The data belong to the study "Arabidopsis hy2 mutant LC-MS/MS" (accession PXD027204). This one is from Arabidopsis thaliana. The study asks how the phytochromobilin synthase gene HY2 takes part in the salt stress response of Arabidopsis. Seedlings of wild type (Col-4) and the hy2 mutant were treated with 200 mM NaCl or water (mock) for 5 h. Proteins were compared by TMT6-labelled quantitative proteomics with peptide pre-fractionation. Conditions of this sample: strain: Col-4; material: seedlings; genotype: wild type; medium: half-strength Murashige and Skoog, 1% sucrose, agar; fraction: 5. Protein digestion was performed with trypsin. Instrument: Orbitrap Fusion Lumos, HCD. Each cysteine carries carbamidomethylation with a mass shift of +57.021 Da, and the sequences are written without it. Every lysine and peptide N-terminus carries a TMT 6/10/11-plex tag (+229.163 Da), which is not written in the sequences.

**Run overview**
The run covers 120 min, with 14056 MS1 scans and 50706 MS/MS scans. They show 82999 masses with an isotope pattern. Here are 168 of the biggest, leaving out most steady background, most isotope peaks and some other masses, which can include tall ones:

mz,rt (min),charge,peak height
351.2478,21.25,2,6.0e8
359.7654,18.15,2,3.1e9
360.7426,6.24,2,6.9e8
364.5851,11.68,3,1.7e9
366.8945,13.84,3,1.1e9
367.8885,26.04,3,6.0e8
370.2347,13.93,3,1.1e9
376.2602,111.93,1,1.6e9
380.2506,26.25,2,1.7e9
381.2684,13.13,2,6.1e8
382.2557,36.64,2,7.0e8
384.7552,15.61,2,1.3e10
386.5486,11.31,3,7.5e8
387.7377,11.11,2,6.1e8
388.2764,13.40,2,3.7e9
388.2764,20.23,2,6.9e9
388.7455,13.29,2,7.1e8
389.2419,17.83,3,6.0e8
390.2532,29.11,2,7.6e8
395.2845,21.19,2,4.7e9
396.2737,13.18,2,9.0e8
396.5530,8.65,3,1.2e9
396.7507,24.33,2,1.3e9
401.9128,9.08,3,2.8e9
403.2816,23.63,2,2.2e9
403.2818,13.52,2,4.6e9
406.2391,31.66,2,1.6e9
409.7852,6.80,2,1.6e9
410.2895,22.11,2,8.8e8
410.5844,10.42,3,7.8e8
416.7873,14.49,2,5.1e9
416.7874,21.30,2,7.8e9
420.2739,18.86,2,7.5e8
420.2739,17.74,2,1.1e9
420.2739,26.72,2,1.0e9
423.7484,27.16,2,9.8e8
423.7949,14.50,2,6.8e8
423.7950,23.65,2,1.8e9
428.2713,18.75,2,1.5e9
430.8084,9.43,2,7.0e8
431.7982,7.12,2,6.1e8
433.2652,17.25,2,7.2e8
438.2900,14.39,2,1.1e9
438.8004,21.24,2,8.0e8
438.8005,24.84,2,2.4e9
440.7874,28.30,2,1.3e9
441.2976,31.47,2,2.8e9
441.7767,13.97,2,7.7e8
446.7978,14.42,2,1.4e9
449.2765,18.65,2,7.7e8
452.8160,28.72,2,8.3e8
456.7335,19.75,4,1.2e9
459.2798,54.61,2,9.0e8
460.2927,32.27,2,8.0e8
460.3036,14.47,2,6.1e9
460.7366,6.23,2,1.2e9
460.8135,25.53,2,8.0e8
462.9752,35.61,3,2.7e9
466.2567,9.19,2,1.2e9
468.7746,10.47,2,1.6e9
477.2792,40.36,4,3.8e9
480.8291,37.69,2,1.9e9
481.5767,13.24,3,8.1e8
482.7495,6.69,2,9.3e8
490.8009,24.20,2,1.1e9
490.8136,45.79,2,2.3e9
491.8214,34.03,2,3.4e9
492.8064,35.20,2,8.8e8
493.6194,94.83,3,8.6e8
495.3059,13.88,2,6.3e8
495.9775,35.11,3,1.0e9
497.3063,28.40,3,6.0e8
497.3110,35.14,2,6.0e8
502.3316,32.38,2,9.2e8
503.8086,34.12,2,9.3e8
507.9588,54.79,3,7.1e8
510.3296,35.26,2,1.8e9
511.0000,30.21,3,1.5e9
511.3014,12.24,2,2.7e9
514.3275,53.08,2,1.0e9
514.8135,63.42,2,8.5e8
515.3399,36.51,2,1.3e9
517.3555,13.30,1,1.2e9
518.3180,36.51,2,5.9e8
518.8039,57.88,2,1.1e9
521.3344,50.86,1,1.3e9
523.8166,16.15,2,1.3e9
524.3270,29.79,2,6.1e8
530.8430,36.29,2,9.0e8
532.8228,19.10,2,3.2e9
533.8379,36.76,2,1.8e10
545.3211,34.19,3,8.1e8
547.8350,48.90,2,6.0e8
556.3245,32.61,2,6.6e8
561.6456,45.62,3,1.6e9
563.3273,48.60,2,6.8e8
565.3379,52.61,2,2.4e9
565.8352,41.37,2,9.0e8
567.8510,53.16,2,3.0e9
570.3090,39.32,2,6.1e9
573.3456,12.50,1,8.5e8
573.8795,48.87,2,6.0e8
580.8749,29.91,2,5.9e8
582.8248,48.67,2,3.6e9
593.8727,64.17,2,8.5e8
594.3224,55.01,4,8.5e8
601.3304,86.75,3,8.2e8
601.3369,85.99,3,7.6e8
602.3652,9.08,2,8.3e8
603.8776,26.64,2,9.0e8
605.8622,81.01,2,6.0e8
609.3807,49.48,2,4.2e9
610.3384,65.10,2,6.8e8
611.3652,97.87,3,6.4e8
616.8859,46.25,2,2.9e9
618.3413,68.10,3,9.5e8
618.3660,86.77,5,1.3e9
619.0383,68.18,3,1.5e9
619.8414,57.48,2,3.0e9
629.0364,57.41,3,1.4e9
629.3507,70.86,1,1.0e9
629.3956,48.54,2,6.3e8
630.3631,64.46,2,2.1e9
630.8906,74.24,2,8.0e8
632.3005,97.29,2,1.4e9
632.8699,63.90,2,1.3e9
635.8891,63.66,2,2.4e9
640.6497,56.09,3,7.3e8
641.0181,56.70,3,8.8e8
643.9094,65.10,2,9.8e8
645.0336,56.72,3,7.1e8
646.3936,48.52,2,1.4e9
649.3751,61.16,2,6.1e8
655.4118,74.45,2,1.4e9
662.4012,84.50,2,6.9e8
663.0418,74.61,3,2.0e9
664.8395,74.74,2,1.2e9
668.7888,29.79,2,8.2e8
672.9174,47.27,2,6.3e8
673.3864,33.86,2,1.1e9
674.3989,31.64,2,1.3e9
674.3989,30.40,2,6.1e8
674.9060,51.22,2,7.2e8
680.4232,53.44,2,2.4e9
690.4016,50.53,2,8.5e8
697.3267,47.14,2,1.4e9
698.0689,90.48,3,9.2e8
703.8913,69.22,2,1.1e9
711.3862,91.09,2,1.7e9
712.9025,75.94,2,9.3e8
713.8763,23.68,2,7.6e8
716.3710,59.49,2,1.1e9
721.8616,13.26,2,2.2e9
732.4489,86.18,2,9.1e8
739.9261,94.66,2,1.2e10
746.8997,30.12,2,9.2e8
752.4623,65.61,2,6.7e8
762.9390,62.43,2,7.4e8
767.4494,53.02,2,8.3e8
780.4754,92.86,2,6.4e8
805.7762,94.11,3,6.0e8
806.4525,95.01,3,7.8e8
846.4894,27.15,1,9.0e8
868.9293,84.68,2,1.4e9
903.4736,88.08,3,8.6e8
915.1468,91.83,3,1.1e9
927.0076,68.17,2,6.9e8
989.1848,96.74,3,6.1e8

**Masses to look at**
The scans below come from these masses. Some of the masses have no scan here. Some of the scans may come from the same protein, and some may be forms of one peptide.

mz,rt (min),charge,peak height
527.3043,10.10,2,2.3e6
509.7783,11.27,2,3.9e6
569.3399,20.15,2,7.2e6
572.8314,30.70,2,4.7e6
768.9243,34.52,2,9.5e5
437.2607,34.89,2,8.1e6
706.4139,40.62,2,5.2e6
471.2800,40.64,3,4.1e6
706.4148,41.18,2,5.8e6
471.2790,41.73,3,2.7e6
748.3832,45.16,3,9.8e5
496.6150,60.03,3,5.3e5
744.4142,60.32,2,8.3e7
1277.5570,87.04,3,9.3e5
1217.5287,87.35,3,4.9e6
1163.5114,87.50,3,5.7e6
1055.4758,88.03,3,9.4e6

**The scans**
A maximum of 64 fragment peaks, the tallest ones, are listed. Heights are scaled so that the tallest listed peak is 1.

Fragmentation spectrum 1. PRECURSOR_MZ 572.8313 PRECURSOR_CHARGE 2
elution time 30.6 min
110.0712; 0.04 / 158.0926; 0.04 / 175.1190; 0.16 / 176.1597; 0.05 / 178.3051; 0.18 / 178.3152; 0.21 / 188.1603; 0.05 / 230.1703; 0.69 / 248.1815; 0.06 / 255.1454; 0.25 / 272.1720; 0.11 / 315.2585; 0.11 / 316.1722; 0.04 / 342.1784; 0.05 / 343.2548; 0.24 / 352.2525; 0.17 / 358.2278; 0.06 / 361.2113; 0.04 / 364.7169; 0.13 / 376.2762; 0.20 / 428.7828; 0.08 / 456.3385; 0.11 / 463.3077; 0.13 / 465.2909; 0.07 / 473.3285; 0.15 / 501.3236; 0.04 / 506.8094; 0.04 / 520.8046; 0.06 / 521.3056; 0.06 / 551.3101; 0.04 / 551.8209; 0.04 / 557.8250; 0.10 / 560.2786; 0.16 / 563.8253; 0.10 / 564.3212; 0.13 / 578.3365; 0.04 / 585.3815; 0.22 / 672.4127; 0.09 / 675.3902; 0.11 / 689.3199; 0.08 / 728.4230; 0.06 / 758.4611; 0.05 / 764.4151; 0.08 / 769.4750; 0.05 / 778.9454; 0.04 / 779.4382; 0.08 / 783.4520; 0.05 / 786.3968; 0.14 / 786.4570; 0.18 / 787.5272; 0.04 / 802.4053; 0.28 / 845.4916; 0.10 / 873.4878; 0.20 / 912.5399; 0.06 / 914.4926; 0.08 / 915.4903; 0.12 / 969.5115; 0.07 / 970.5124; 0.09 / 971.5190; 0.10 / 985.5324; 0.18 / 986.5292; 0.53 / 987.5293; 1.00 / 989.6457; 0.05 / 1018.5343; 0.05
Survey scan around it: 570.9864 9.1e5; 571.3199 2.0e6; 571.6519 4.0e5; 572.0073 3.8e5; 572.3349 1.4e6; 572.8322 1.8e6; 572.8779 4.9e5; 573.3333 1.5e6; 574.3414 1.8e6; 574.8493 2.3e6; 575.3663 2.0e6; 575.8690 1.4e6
Suggested sequence: LLESNSPR [0.99]
Assigned peaks: 175.12 y1 | 272.17 y2 | 560.28 y5 | 689.32 y6 | 802.41 y7 | 343.25 b1 | 456.34 b2 | 585.38 b3 | 672.41 b4 | 786.46 b5 | 873.49 b6 | 158.09 y1-NH3 | 255.15 y2-NH3 | 342.18 y3-NH3 | 315.26 a1 | 758.46 a5 | 845.49 a6 | 563.83 p-H2O²⁺ | 564.32 p-NH3²⁺ | 230.17 tag ion

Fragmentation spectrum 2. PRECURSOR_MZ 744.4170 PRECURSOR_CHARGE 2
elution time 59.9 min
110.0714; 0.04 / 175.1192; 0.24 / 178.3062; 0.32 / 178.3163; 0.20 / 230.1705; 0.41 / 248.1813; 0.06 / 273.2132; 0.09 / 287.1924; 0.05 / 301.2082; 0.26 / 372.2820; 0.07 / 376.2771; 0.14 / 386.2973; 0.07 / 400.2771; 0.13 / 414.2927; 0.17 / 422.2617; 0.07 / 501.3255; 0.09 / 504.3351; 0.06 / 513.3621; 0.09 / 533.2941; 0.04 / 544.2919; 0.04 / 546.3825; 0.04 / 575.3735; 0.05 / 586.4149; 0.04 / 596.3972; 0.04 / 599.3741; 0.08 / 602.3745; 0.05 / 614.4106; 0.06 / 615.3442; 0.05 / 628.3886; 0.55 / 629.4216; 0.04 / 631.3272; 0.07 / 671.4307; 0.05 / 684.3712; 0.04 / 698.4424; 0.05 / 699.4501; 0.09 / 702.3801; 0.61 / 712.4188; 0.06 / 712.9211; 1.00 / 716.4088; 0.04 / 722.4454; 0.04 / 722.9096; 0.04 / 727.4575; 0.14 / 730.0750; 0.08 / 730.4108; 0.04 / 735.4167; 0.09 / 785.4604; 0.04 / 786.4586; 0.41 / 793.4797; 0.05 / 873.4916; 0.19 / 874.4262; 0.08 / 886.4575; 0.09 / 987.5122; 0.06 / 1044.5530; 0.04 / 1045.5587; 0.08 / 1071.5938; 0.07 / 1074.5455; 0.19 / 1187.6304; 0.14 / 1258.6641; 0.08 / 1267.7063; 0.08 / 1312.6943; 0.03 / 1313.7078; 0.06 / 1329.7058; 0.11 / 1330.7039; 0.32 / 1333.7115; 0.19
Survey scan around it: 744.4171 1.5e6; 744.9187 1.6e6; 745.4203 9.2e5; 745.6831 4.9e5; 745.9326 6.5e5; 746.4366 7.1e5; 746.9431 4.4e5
Suggested sequence: AISLGDSPTLER [0.99]
Assigned peaks: 175.12 y1 | 615.34 y5 | 702.38 y6 | 874.43 y8 | 987.51 y9 | 1074.55 y10 | 1187.63 y11 | 301.21 b1 | 414.29 b2 | 501.33 b3 | 614.41 b4 | 671.43 b5 | 786.46 b6 | 873.49 b7 | 1071.59 b9 | 1313.71 b11 | 684.37 y6-H2O | 596.40 b4-H2O | 273.21 a1 | 386.30 a2 | 586.41 a4 | 735.42 p-H2O²⁺ | 230.17 tag ion

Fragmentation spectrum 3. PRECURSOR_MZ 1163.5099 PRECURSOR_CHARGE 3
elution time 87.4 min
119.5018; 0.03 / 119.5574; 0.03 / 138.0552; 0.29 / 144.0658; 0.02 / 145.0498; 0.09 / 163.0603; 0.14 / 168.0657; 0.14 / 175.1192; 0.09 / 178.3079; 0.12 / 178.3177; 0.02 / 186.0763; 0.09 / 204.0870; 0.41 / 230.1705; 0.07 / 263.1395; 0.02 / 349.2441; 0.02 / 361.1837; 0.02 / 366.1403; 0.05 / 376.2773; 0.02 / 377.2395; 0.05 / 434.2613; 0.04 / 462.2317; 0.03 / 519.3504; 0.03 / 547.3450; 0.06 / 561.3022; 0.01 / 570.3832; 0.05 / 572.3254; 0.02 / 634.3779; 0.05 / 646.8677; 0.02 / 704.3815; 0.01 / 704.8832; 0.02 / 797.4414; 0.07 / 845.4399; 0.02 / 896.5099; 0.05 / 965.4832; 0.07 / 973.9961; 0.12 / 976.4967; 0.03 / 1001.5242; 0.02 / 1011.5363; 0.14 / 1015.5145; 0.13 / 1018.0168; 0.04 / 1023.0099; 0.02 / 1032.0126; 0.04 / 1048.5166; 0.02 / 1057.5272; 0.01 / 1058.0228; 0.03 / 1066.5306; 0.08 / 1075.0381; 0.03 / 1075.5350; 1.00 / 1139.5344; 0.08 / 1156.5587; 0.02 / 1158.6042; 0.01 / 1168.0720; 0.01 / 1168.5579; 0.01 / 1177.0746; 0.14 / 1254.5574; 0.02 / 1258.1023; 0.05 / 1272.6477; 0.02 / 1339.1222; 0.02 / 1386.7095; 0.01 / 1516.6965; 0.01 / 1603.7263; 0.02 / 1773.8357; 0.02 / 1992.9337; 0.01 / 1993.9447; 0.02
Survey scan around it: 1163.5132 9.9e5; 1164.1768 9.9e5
Suggested sequence: FGLSYVDFNN(+1540.53)VTADR via the M+1 peak [0.90]
Assigned peaks: 175.12 y1 | 361.18 y3 | 462.23 y4 | 561.30 y5 | 377.24 b1 | 434.26 b2 | 547.35 b3 | 634.38 b4 | 797.44 b5 | 896.51 b6 | 1011.54 b7 | 1158.60 b8 | 1272.65 b9 | 349.24 a1 | 519.35 a3 | 138.06 HexNAc fragment | 144.07 HexNAc fragment | 168.07 HexNAc-2H2O | 186.08 HexNAc-H2O | 204.09 HexNAc | 366.14 HexHexNAc | 974.00 Y0²⁺ | 1075.54 Y1²⁺ | 1177.07 Y2²⁺ | 1258.10 Y3²⁺ | 1339.12 Y4²⁺ | 263.14 internal YV | 230.17 tag ion

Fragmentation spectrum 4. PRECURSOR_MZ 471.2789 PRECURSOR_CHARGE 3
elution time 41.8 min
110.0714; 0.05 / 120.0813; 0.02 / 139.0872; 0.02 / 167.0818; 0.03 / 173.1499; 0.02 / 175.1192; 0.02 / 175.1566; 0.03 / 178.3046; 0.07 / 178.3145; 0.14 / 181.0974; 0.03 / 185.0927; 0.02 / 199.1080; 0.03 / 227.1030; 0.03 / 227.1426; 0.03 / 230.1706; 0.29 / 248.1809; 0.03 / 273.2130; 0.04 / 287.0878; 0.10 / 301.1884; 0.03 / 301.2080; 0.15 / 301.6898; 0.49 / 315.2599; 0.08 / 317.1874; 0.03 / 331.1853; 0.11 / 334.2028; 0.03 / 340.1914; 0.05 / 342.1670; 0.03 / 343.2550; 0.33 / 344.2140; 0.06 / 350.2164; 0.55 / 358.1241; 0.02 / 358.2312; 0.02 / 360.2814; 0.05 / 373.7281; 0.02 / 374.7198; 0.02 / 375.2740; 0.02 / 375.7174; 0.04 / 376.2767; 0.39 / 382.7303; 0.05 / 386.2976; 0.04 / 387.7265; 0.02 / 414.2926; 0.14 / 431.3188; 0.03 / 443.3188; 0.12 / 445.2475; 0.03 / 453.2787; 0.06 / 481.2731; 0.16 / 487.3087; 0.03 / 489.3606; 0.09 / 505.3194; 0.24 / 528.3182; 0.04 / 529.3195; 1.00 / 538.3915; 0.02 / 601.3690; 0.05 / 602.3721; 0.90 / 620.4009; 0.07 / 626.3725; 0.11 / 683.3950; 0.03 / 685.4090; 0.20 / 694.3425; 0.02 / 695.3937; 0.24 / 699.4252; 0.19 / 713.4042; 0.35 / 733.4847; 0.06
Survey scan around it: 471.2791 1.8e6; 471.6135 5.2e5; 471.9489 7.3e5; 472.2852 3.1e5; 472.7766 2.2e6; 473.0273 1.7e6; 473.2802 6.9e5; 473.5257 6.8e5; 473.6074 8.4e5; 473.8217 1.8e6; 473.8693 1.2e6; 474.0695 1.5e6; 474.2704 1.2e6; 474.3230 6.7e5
Suggested sequence: ALDPSPPEK [0.99]
Assigned peaks: 376.28 y1 | 505.32 y2 | 602.37 y3 | 301.69 y3²⁺ | 699.43 y4 | 350.22 y4²⁺ | 301.21 b1 | 414.29 b2 | 529.32 b3 | 626.37 b4 | 713.40 b5 | 487.31 y2-H2O | 695.39 b5-H2O | 273.21 a1 | 386.30 a2 | 685.41 a5 | 167.08 internal PS-H2O | 185.09 internal PS | 199.11 internal PE-CO | 227.10 internal PE | 230.17 tag ion

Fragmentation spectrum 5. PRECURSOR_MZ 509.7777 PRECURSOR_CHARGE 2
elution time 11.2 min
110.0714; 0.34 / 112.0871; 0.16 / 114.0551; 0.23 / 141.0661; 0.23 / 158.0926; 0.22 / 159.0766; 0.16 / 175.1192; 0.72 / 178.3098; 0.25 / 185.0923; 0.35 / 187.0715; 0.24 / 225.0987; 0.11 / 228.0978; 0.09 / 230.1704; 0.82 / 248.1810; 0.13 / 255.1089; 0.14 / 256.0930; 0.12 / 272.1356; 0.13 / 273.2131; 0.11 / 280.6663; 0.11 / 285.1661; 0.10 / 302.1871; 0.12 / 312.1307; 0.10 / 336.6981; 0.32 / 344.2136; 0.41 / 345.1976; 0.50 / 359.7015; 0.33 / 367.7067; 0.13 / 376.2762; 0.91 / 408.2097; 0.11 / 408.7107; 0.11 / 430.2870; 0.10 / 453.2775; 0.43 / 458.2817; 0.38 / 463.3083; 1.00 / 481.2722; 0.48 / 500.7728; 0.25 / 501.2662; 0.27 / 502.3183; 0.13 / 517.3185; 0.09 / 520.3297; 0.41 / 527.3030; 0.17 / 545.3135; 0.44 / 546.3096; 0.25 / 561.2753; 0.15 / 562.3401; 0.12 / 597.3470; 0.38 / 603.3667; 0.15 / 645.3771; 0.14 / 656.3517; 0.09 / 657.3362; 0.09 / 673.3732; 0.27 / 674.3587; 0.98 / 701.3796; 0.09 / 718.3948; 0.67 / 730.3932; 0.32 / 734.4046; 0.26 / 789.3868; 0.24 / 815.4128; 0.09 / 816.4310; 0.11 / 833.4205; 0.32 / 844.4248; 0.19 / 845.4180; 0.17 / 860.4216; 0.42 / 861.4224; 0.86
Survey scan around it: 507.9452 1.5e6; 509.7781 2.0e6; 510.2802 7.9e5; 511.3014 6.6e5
Suggested sequence: DLSQGNR [0.99]
Assigned peaks: 175.12 y1 | 561.28 y5 | 674.36 y6 | 345.20 b1 | 458.28 b2 | 545.31 b3 | 673.37 b4 | 730.39 b5 | 158.09 y1-NH3 | 272.14 y2-NH3 | 657.34 y6-NH3 | 527.30 b3-H2O | 656.35 b4-NH3 | 430.29 a2 | 517.32 a3 | 645.38 a4 | 500.77 p-H2O²⁺ | 501.27 p-NH3²⁺ | 112.09 imm. R-NH3 | 230.17 tag ion

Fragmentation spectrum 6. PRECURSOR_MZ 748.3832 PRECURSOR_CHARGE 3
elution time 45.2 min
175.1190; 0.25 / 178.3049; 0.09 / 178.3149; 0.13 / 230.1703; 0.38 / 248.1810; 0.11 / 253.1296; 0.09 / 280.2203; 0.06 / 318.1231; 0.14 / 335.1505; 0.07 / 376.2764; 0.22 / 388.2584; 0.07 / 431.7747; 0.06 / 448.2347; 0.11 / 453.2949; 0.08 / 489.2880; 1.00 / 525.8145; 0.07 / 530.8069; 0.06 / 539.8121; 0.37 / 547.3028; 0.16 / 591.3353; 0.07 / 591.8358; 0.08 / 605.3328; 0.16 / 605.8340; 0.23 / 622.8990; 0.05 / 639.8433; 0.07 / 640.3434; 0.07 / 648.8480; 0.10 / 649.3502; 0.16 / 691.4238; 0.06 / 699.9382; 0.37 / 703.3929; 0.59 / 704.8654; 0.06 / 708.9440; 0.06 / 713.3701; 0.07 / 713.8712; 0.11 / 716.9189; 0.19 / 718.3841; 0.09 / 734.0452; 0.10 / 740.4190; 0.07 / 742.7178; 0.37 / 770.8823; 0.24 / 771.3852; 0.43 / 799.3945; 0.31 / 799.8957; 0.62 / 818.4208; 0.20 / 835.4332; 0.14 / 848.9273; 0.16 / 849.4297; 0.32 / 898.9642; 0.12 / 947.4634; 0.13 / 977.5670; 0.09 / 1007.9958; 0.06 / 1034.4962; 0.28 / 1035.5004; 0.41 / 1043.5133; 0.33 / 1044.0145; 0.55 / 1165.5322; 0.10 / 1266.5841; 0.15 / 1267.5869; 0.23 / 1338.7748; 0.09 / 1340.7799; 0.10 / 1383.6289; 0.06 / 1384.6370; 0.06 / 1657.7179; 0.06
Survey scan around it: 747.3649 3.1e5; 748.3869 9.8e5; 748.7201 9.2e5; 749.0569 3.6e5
Suggested sequence: KTSSDTMSEDGVVICR [0.99]
Assigned peaks: 175.12 y1 | 335.15 y2 | 448.23 y3 | 547.30 y4 | 703.39 y6 | 818.42 y7 | 947.46 y8 | 1034.50 y9 | 1165.53 y10 | 1266.58 y11 | 388.26 b3²⁺ | 431.77 b4²⁺ | 977.57 b5 | 489.29 b5²⁺ | 539.81 b6²⁺ | 605.33 b7²⁺ | 648.85 b8²⁺ | 713.37 b9²⁺ | 770.88 b10²⁺ | 799.39 b11²⁺ | 848.93 b12²⁺ | 318.12 y2-NH3 | 530.81 b6-H2O²⁺ | 639.84 b8-H2O²⁺ | 742.72 p-NH3³⁺ | 230.17 tag ion | 605.83 b7²⁺ 13C | 640.34 b8-H2O²⁺ 13C | 713.87 b9²⁺ 13C | 771.39 b10²⁺ 13C | 849.43 b12²⁺ 13C | 1267.59 y11 13C

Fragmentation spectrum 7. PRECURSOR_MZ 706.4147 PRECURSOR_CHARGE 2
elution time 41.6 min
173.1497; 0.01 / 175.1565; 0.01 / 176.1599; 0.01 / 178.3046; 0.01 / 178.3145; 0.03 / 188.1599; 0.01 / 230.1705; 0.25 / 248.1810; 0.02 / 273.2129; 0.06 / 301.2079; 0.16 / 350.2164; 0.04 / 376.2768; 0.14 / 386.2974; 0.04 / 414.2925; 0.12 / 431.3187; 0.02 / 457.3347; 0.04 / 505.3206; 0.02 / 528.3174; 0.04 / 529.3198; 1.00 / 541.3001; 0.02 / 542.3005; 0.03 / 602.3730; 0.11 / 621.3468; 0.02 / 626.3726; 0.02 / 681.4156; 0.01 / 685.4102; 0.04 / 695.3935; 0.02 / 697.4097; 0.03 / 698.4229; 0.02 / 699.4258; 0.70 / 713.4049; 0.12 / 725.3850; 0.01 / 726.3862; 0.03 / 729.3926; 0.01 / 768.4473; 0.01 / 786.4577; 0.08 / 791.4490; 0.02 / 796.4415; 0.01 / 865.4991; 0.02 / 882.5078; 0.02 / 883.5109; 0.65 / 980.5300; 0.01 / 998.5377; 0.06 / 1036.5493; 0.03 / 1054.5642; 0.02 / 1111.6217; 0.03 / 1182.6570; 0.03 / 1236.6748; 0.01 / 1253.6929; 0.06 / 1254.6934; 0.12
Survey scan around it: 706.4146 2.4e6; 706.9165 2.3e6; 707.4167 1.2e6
Same neutral mass as scan 4, in a different charge state and at about the same time. Recurring here: that scan's b3, b4, b5, y1, y2, y3, y4 and y4²⁺.
Suggested sequence: ALDPSPPEK [0.99]
Assigned peaks: 376.28 y1 | 505.32 y2 | 602.37 y3 | 699.43 y4 | 350.22 y4²⁺ | 786.46 y5 | 883.51 y6 | 998.54 y7 | 1111.62 y8 | 301.21 b1 | 414.29 b2 | 529.32 b3 | 626.37 b4 | 713.40 b5 | 1036.55 b8 | 681.42 y4-H2O | 768.45 y5-H2O | 865.50 y6-H2O | 980.53 y7-H2O | 695.39 b5-H2O | 273.21 a1 | 386.30 a2 | 685.41 a5 | 697.41 p-H2O²⁺ | 230.17 tag ion

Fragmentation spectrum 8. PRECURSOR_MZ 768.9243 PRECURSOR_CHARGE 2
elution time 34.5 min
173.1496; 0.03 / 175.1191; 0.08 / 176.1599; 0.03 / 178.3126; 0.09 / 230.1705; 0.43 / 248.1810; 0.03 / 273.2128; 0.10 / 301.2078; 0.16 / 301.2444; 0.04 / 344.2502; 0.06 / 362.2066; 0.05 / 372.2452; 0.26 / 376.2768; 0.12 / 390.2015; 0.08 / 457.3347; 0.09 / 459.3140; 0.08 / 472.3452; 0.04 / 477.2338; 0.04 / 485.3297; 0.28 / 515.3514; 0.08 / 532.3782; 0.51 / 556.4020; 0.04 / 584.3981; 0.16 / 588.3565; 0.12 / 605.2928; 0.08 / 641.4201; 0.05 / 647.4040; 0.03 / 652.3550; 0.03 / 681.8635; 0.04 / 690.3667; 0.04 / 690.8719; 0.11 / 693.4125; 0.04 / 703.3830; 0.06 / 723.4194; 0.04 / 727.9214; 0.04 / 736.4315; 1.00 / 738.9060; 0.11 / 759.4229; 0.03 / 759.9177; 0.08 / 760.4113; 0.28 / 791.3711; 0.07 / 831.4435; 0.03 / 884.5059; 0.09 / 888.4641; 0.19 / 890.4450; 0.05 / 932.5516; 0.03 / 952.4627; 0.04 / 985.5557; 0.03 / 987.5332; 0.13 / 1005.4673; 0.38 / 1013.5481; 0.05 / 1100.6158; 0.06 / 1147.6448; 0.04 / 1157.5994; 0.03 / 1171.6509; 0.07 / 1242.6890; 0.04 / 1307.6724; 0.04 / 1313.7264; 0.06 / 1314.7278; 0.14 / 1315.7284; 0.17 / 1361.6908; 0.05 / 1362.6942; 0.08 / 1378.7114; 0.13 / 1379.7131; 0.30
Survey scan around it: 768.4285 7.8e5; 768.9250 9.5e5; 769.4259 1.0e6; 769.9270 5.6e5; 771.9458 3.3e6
Suggested sequence: CSQWVDKR [0.99]
Assigned peaks: 175.12 y1 | 532.38 y2 | 647.40 y3 | 932.55 y5 | 1147.64 y7 | 390.20 b1 | 477.23 b2 | 605.29 b3 | 791.37 b4 | 890.45 b5 | 1005.47 b6 | 681.86 b7²⁺ | 515.35 y2-NH3 | 362.21 a1 | 759.92 p-H2O²⁺ | 760.41 p-NH3²⁺ | 230.17 tag ion

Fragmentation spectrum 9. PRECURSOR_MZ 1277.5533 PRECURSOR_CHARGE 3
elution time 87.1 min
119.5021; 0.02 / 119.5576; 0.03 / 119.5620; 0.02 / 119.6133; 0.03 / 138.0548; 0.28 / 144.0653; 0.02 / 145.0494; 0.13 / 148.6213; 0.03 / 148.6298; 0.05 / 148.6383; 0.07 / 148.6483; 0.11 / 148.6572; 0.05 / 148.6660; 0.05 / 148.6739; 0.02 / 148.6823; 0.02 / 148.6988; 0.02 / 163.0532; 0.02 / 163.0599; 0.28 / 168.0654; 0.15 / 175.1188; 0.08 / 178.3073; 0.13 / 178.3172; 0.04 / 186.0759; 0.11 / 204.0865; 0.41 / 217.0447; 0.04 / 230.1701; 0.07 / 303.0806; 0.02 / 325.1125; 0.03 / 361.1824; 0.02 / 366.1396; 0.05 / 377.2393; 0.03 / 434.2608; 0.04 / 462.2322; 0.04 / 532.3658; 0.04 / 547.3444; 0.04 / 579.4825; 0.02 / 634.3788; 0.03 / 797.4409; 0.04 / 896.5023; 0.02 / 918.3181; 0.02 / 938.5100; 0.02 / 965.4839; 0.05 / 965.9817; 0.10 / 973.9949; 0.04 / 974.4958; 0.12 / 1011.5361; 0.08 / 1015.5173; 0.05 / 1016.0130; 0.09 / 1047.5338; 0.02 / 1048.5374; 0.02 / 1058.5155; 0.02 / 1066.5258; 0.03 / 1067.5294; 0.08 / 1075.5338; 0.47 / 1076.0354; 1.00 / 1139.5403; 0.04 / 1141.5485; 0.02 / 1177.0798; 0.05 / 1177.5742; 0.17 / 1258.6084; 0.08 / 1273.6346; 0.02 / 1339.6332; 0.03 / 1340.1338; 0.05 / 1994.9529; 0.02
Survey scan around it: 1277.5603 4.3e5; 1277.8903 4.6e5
Suggested sequence: FGLSYVDFNNVTADR with an N-glycan of about 1882 Da, composition not settled, taking the precursor as the M+2 isotope peak [0.90]
Assigned peaks: 175.12 y1 | 361.18 y3 | 462.23 y4 | 377.24 b1 | 434.26 b2 | 547.34 b3 | 634.38 b4 | 797.44 b5 | 896.50 b6 | 1011.54 b7 | 138.05 HexNAc fragment | 144.07 HexNAc fragment | 168.07 HexNAc-2H2O | 186.08 HexNAc-H2O | 204.09 HexNAc | 366.14 HexHexNAc | 973.99 Y0²⁺ | 1075.53 Y1²⁺ | 1177.08 Y2²⁺ | 230.17 tag ion | 1076.04 Y1²⁺ 13C

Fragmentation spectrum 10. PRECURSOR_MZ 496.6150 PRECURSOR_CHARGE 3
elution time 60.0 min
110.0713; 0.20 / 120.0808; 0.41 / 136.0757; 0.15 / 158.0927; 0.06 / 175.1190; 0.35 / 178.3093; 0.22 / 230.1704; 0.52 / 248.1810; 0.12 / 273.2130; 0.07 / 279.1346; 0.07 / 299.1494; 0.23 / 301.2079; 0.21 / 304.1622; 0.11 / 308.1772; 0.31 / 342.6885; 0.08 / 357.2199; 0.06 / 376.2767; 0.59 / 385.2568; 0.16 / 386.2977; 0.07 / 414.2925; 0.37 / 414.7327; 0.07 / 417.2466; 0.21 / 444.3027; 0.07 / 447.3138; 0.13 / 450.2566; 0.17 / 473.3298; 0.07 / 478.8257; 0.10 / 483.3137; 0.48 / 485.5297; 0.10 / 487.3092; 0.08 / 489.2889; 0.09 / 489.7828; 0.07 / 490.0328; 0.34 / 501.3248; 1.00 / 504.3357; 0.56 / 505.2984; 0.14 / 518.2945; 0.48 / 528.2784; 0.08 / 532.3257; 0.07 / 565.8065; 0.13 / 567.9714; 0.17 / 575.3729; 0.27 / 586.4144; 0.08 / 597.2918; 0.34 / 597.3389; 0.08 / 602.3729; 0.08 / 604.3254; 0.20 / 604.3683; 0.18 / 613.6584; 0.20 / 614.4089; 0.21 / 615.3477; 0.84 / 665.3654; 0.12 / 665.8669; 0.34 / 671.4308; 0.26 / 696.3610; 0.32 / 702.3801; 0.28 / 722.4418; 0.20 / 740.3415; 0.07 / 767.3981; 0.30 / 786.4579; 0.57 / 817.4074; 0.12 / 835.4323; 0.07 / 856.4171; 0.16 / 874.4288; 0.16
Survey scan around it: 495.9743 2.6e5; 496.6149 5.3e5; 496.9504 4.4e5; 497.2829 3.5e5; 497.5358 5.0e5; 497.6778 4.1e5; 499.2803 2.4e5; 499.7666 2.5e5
The same neutral mass as scan 2, at another charge and at about the same time. The peaks in common include that scan's b3, b4, b5, b6, y1, y5, y6 and y8.
Suggested sequence: AISLGDSPTLER [0.99]
Assigned peaks: 175.12 y1 | 304.16 y2 | 417.25 y3 | 518.29 y4 | 615.35 y5 | 308.18 y5²⁺ | 702.38 y6 | 817.41 y7 | 874.43 y8 | 301.21 b1 | 414.29 b2 | 501.32 b3 | 614.41 b4 | 671.43 b5 | 786.46 b6 | 158.09 y1-NH3 | 597.34 y5-H2O | 342.69 y6-H2O²⁺ | 856.42 y8-H2O | 483.31 b3-H2O | 273.21 a1 | 386.30 a2 | 473.33 a3 | 586.41 a4 | 230.17 tag ion

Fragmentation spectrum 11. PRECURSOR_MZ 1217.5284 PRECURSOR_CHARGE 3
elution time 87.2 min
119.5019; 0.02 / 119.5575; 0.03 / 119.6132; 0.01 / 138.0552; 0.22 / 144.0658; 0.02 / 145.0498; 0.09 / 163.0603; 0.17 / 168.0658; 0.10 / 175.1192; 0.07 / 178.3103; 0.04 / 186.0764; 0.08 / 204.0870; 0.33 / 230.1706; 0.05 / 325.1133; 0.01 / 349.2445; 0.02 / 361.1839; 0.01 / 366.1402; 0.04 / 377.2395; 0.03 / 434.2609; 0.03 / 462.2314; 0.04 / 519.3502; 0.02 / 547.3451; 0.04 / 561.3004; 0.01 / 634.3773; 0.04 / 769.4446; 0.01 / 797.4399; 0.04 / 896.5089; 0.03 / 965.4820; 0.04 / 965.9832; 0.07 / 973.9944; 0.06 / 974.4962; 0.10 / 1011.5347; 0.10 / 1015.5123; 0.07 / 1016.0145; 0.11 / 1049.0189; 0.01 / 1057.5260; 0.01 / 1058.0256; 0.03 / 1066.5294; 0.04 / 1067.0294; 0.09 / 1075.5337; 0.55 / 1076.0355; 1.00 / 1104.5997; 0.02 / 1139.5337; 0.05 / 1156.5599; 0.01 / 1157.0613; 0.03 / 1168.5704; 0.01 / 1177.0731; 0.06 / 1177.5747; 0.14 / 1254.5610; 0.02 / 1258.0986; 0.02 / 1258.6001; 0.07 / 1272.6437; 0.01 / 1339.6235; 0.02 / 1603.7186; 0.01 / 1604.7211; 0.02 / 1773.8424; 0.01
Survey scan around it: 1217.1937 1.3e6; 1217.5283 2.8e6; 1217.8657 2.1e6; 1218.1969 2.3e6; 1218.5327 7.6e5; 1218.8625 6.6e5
Suggested sequence: FGLSYVDFNN(+1702.58)VTADR via the M+1 peak [0.90]
Assigned peaks: 175.12 y1 | 361.18 y3 | 462.23 y4 | 561.30 y5 | 377.24 b1 | 434.26 b2 | 547.35 b3 | 634.38 b4 | 797.44 b5 | 896.51 b6 | 1011.53 b7 | 1272.64 b9 | 349.24 a1 | 519.35 a3 | 769.44 a5 | 138.06 HexNAc fragment | 144.07 HexNAc fragment | 168.07 HexNAc-2H2O | 186.08 HexNAc-H2O | 204.09 HexNAc | 366.14 HexHexNAc | 973.99 Y0²⁺ | 1075.53 Y1²⁺ | 1177.07 Y2²⁺ | 1258.10 Y3²⁺ | 230.17 tag ion | 974.50 Y0²⁺ 13C | 1076.04 Y1²⁺ 13C | 1177.57 Y2²⁺ 13C | 1258.60 Y3²⁺ 13C

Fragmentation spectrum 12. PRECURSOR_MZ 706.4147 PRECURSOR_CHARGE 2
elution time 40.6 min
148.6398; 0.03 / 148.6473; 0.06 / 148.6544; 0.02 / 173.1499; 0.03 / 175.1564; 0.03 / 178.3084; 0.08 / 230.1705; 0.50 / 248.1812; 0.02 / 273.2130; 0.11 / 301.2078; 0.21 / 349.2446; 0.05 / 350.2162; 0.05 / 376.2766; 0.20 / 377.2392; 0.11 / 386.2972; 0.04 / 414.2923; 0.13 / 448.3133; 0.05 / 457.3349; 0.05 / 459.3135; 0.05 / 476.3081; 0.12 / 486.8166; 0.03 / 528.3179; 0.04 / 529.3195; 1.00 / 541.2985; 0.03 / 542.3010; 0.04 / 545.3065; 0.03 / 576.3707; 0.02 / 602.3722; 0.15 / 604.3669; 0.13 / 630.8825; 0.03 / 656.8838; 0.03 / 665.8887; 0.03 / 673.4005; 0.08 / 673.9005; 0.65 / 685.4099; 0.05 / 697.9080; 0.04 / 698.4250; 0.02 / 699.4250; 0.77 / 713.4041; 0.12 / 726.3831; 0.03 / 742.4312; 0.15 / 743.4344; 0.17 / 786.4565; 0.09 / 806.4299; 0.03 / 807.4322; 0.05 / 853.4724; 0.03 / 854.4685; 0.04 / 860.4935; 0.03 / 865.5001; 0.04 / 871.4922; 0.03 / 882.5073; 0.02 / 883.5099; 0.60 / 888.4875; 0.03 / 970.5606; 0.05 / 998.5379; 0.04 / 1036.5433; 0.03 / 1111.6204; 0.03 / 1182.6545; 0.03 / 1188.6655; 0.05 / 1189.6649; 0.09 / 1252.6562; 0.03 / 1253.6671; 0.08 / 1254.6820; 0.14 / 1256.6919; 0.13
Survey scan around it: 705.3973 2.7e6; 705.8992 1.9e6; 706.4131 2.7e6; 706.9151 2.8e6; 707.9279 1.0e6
The same precursor as scan 7. Recurring here: scan 7's y1, y3, y4, y4²⁺, y5, y6, y7 and y8.
Suggested sequence: ALDPSPPEK [0.99]
Assigned peaks: 376.28 y1 | 602.37 y3 | 699.43 y4 | 350.22 y4²⁺ | 786.46 y5 | 883.51 y6 | 998.54 y7 | 1111.62 y8 | 301.21 b1 | 414.29 b2 | 529.32 b3 | 713.40 b5 | 1036.54 b8 | 865.50 y6-H2O | 273.21 a1 | 386.30 a2 | 685.41 a5 | 697.91 p-NH3²⁺ | 230.17 tag ion

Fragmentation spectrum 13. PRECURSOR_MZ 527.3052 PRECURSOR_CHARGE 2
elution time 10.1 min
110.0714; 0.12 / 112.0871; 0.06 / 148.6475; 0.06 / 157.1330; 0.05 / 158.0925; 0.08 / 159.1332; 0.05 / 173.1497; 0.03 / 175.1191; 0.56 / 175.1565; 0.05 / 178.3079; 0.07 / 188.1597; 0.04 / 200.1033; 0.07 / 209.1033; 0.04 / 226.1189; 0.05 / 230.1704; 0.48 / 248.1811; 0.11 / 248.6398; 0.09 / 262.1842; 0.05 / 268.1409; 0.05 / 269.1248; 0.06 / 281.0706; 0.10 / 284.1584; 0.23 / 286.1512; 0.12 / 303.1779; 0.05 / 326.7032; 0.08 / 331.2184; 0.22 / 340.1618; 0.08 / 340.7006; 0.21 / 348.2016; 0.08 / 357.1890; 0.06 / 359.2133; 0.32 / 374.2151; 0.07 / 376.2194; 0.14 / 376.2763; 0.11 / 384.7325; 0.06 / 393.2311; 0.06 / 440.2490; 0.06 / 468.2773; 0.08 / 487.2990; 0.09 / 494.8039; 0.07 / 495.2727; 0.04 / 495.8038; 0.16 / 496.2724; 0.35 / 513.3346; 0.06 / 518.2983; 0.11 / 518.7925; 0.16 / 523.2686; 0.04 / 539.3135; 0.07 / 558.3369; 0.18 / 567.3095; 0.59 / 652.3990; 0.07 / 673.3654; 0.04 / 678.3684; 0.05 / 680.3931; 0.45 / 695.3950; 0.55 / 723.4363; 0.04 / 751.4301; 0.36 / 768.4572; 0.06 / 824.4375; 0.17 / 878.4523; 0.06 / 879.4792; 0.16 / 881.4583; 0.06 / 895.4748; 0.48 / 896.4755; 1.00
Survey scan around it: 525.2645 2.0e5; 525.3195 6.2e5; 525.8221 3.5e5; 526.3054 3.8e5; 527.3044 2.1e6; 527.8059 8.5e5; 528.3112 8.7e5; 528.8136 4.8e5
Suggested sequence: EHALAQR [0.99]
Assigned peaks: 175.12 y1 | 303.18 y2 | 374.22 y3 | 487.30 y4 | 558.34 y5 | 695.40 y6 | 348.20 y6²⁺ | 359.21 b1 | 496.27 b2 | 567.31 b3 | 680.39 b4 | 340.70 b4²⁺ | 751.43 b5 | 376.22 b5²⁺ | 440.25 b6²⁺ | 158.09 y1-NH3 | 286.15 y2-NH3 | 357.19 y3-NH3 | 678.37 y6-NH3 | 331.22 a1 | 468.28 a2 | 539.31 a3 | 652.40 a4 | 723.44 a5 | 518.30 p-H2O²⁺ | 518.79 p-NH3²⁺ | 200.10 internal AQ | 209.10 internal HA | 110.07 imm. H | 112.09 imm. R-NH3 | 230.17 tag ion

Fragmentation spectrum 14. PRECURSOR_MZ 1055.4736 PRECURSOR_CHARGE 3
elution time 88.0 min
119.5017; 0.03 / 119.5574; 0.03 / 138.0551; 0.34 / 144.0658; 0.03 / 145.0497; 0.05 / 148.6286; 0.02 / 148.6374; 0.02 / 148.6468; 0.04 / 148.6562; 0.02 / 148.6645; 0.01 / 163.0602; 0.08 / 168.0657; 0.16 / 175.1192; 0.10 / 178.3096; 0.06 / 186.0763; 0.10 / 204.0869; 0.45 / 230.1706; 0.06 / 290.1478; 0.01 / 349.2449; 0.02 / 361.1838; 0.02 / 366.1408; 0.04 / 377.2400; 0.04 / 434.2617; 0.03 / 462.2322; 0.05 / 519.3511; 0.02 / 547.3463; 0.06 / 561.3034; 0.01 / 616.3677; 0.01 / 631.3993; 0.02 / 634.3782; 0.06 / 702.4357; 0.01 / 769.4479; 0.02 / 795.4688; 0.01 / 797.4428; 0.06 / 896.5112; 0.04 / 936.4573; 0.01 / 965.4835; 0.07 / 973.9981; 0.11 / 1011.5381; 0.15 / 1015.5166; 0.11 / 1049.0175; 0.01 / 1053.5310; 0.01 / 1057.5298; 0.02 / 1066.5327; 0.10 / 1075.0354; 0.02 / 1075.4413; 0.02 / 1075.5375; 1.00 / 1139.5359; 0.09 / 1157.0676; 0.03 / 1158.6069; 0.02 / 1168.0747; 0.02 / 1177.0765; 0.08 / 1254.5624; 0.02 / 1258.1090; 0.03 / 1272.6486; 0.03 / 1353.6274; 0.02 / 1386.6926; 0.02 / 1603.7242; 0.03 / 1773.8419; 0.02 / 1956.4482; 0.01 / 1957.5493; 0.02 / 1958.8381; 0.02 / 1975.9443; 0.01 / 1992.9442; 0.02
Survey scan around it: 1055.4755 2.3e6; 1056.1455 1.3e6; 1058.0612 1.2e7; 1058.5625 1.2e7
Suggested sequence: FGLSYVDFNN(+1216.42)VTADR via the M+1 peak [0.90]
Assigned peaks: 175.12 y1 | 290.15 y2 | 361.18 y3 | 462.23 y4 | 561.30 y5 | 936.46 y8 | 377.24 b1 | 434.26 b2 | 547.35 b3 | 634.38 b4 | 797.44 b5 | 896.51 b6 | 1011.54 b7 | 1158.61 b8 | 1272.65 b9 | 1386.69 b10 | 616.37 b4-H2O | 349.24 a1 | 519.35 a3 | 769.45 a5 | 138.06 HexNAc fragment | 144.07 HexNAc fragment | 168.07 HexNAc-2H2O | 186.08 HexNAc-H2O | 204.09 HexNAc | 366.14 HexHexNAc | 974.00 Y0²⁺ | 1075.54 Y1²⁺ | 1177.08 Y2²⁺ | 1258.11 Y3²⁺ | 230.17 tag ion

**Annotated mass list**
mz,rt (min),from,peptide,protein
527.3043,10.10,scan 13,EHALAQR,NUP155
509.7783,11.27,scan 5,DLSQGNR,NUP155
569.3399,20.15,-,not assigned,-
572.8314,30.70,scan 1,LLESNSPR,NUP155
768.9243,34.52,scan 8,CSQWVDKR,TGG2
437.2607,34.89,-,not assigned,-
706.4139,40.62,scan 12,ALDPSPPEK,TGG2
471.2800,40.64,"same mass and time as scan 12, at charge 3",ALDPSPPEK,TGG2
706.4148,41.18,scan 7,ALDPSPPEK,TGG2
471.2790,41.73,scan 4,ALDPSPPEK,TGG2
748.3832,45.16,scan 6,KTSSDTMSEDGVVICR,NUP155
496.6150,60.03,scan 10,AISLGDSPTLER,NUP155
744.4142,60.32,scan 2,AISLGDSPTLER,NUP155
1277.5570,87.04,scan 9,"FGLSYVDFNNVTADR carrying about 1882 Da of N-glycan of unsettled composition, taking the precursor as the M+2 isotope peak",TGG2
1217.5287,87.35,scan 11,FGLSYVDFNN(+1702.58)VTADR via the M+1 peak,TGG2
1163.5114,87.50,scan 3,FGLSYVDFNN(+1540.53)VTADR via the M+1 peak,TGG2
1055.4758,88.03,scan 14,FGLSYVDFNN(+1216.42)VTADR via the M+1 peak,TGG2

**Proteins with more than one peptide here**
- Scans 1, 2, 5, 6, 10 and 13: 5 peptides of Nuclear pore complex protein NUP155 (NUP155, F4HXV6). These scans cover residues 303-309, 558-565, 677-692, 970-976 and 1116-1127 of its 1464 residues.
- Scans 3, 4, 7, 8, 9, 11, 12 and 14: 3 peptides of Myrosinase 2 (TGG2, Q9C5C2). These scans cover residues 236-243, 366-374 and 495-509 of its 547 residues.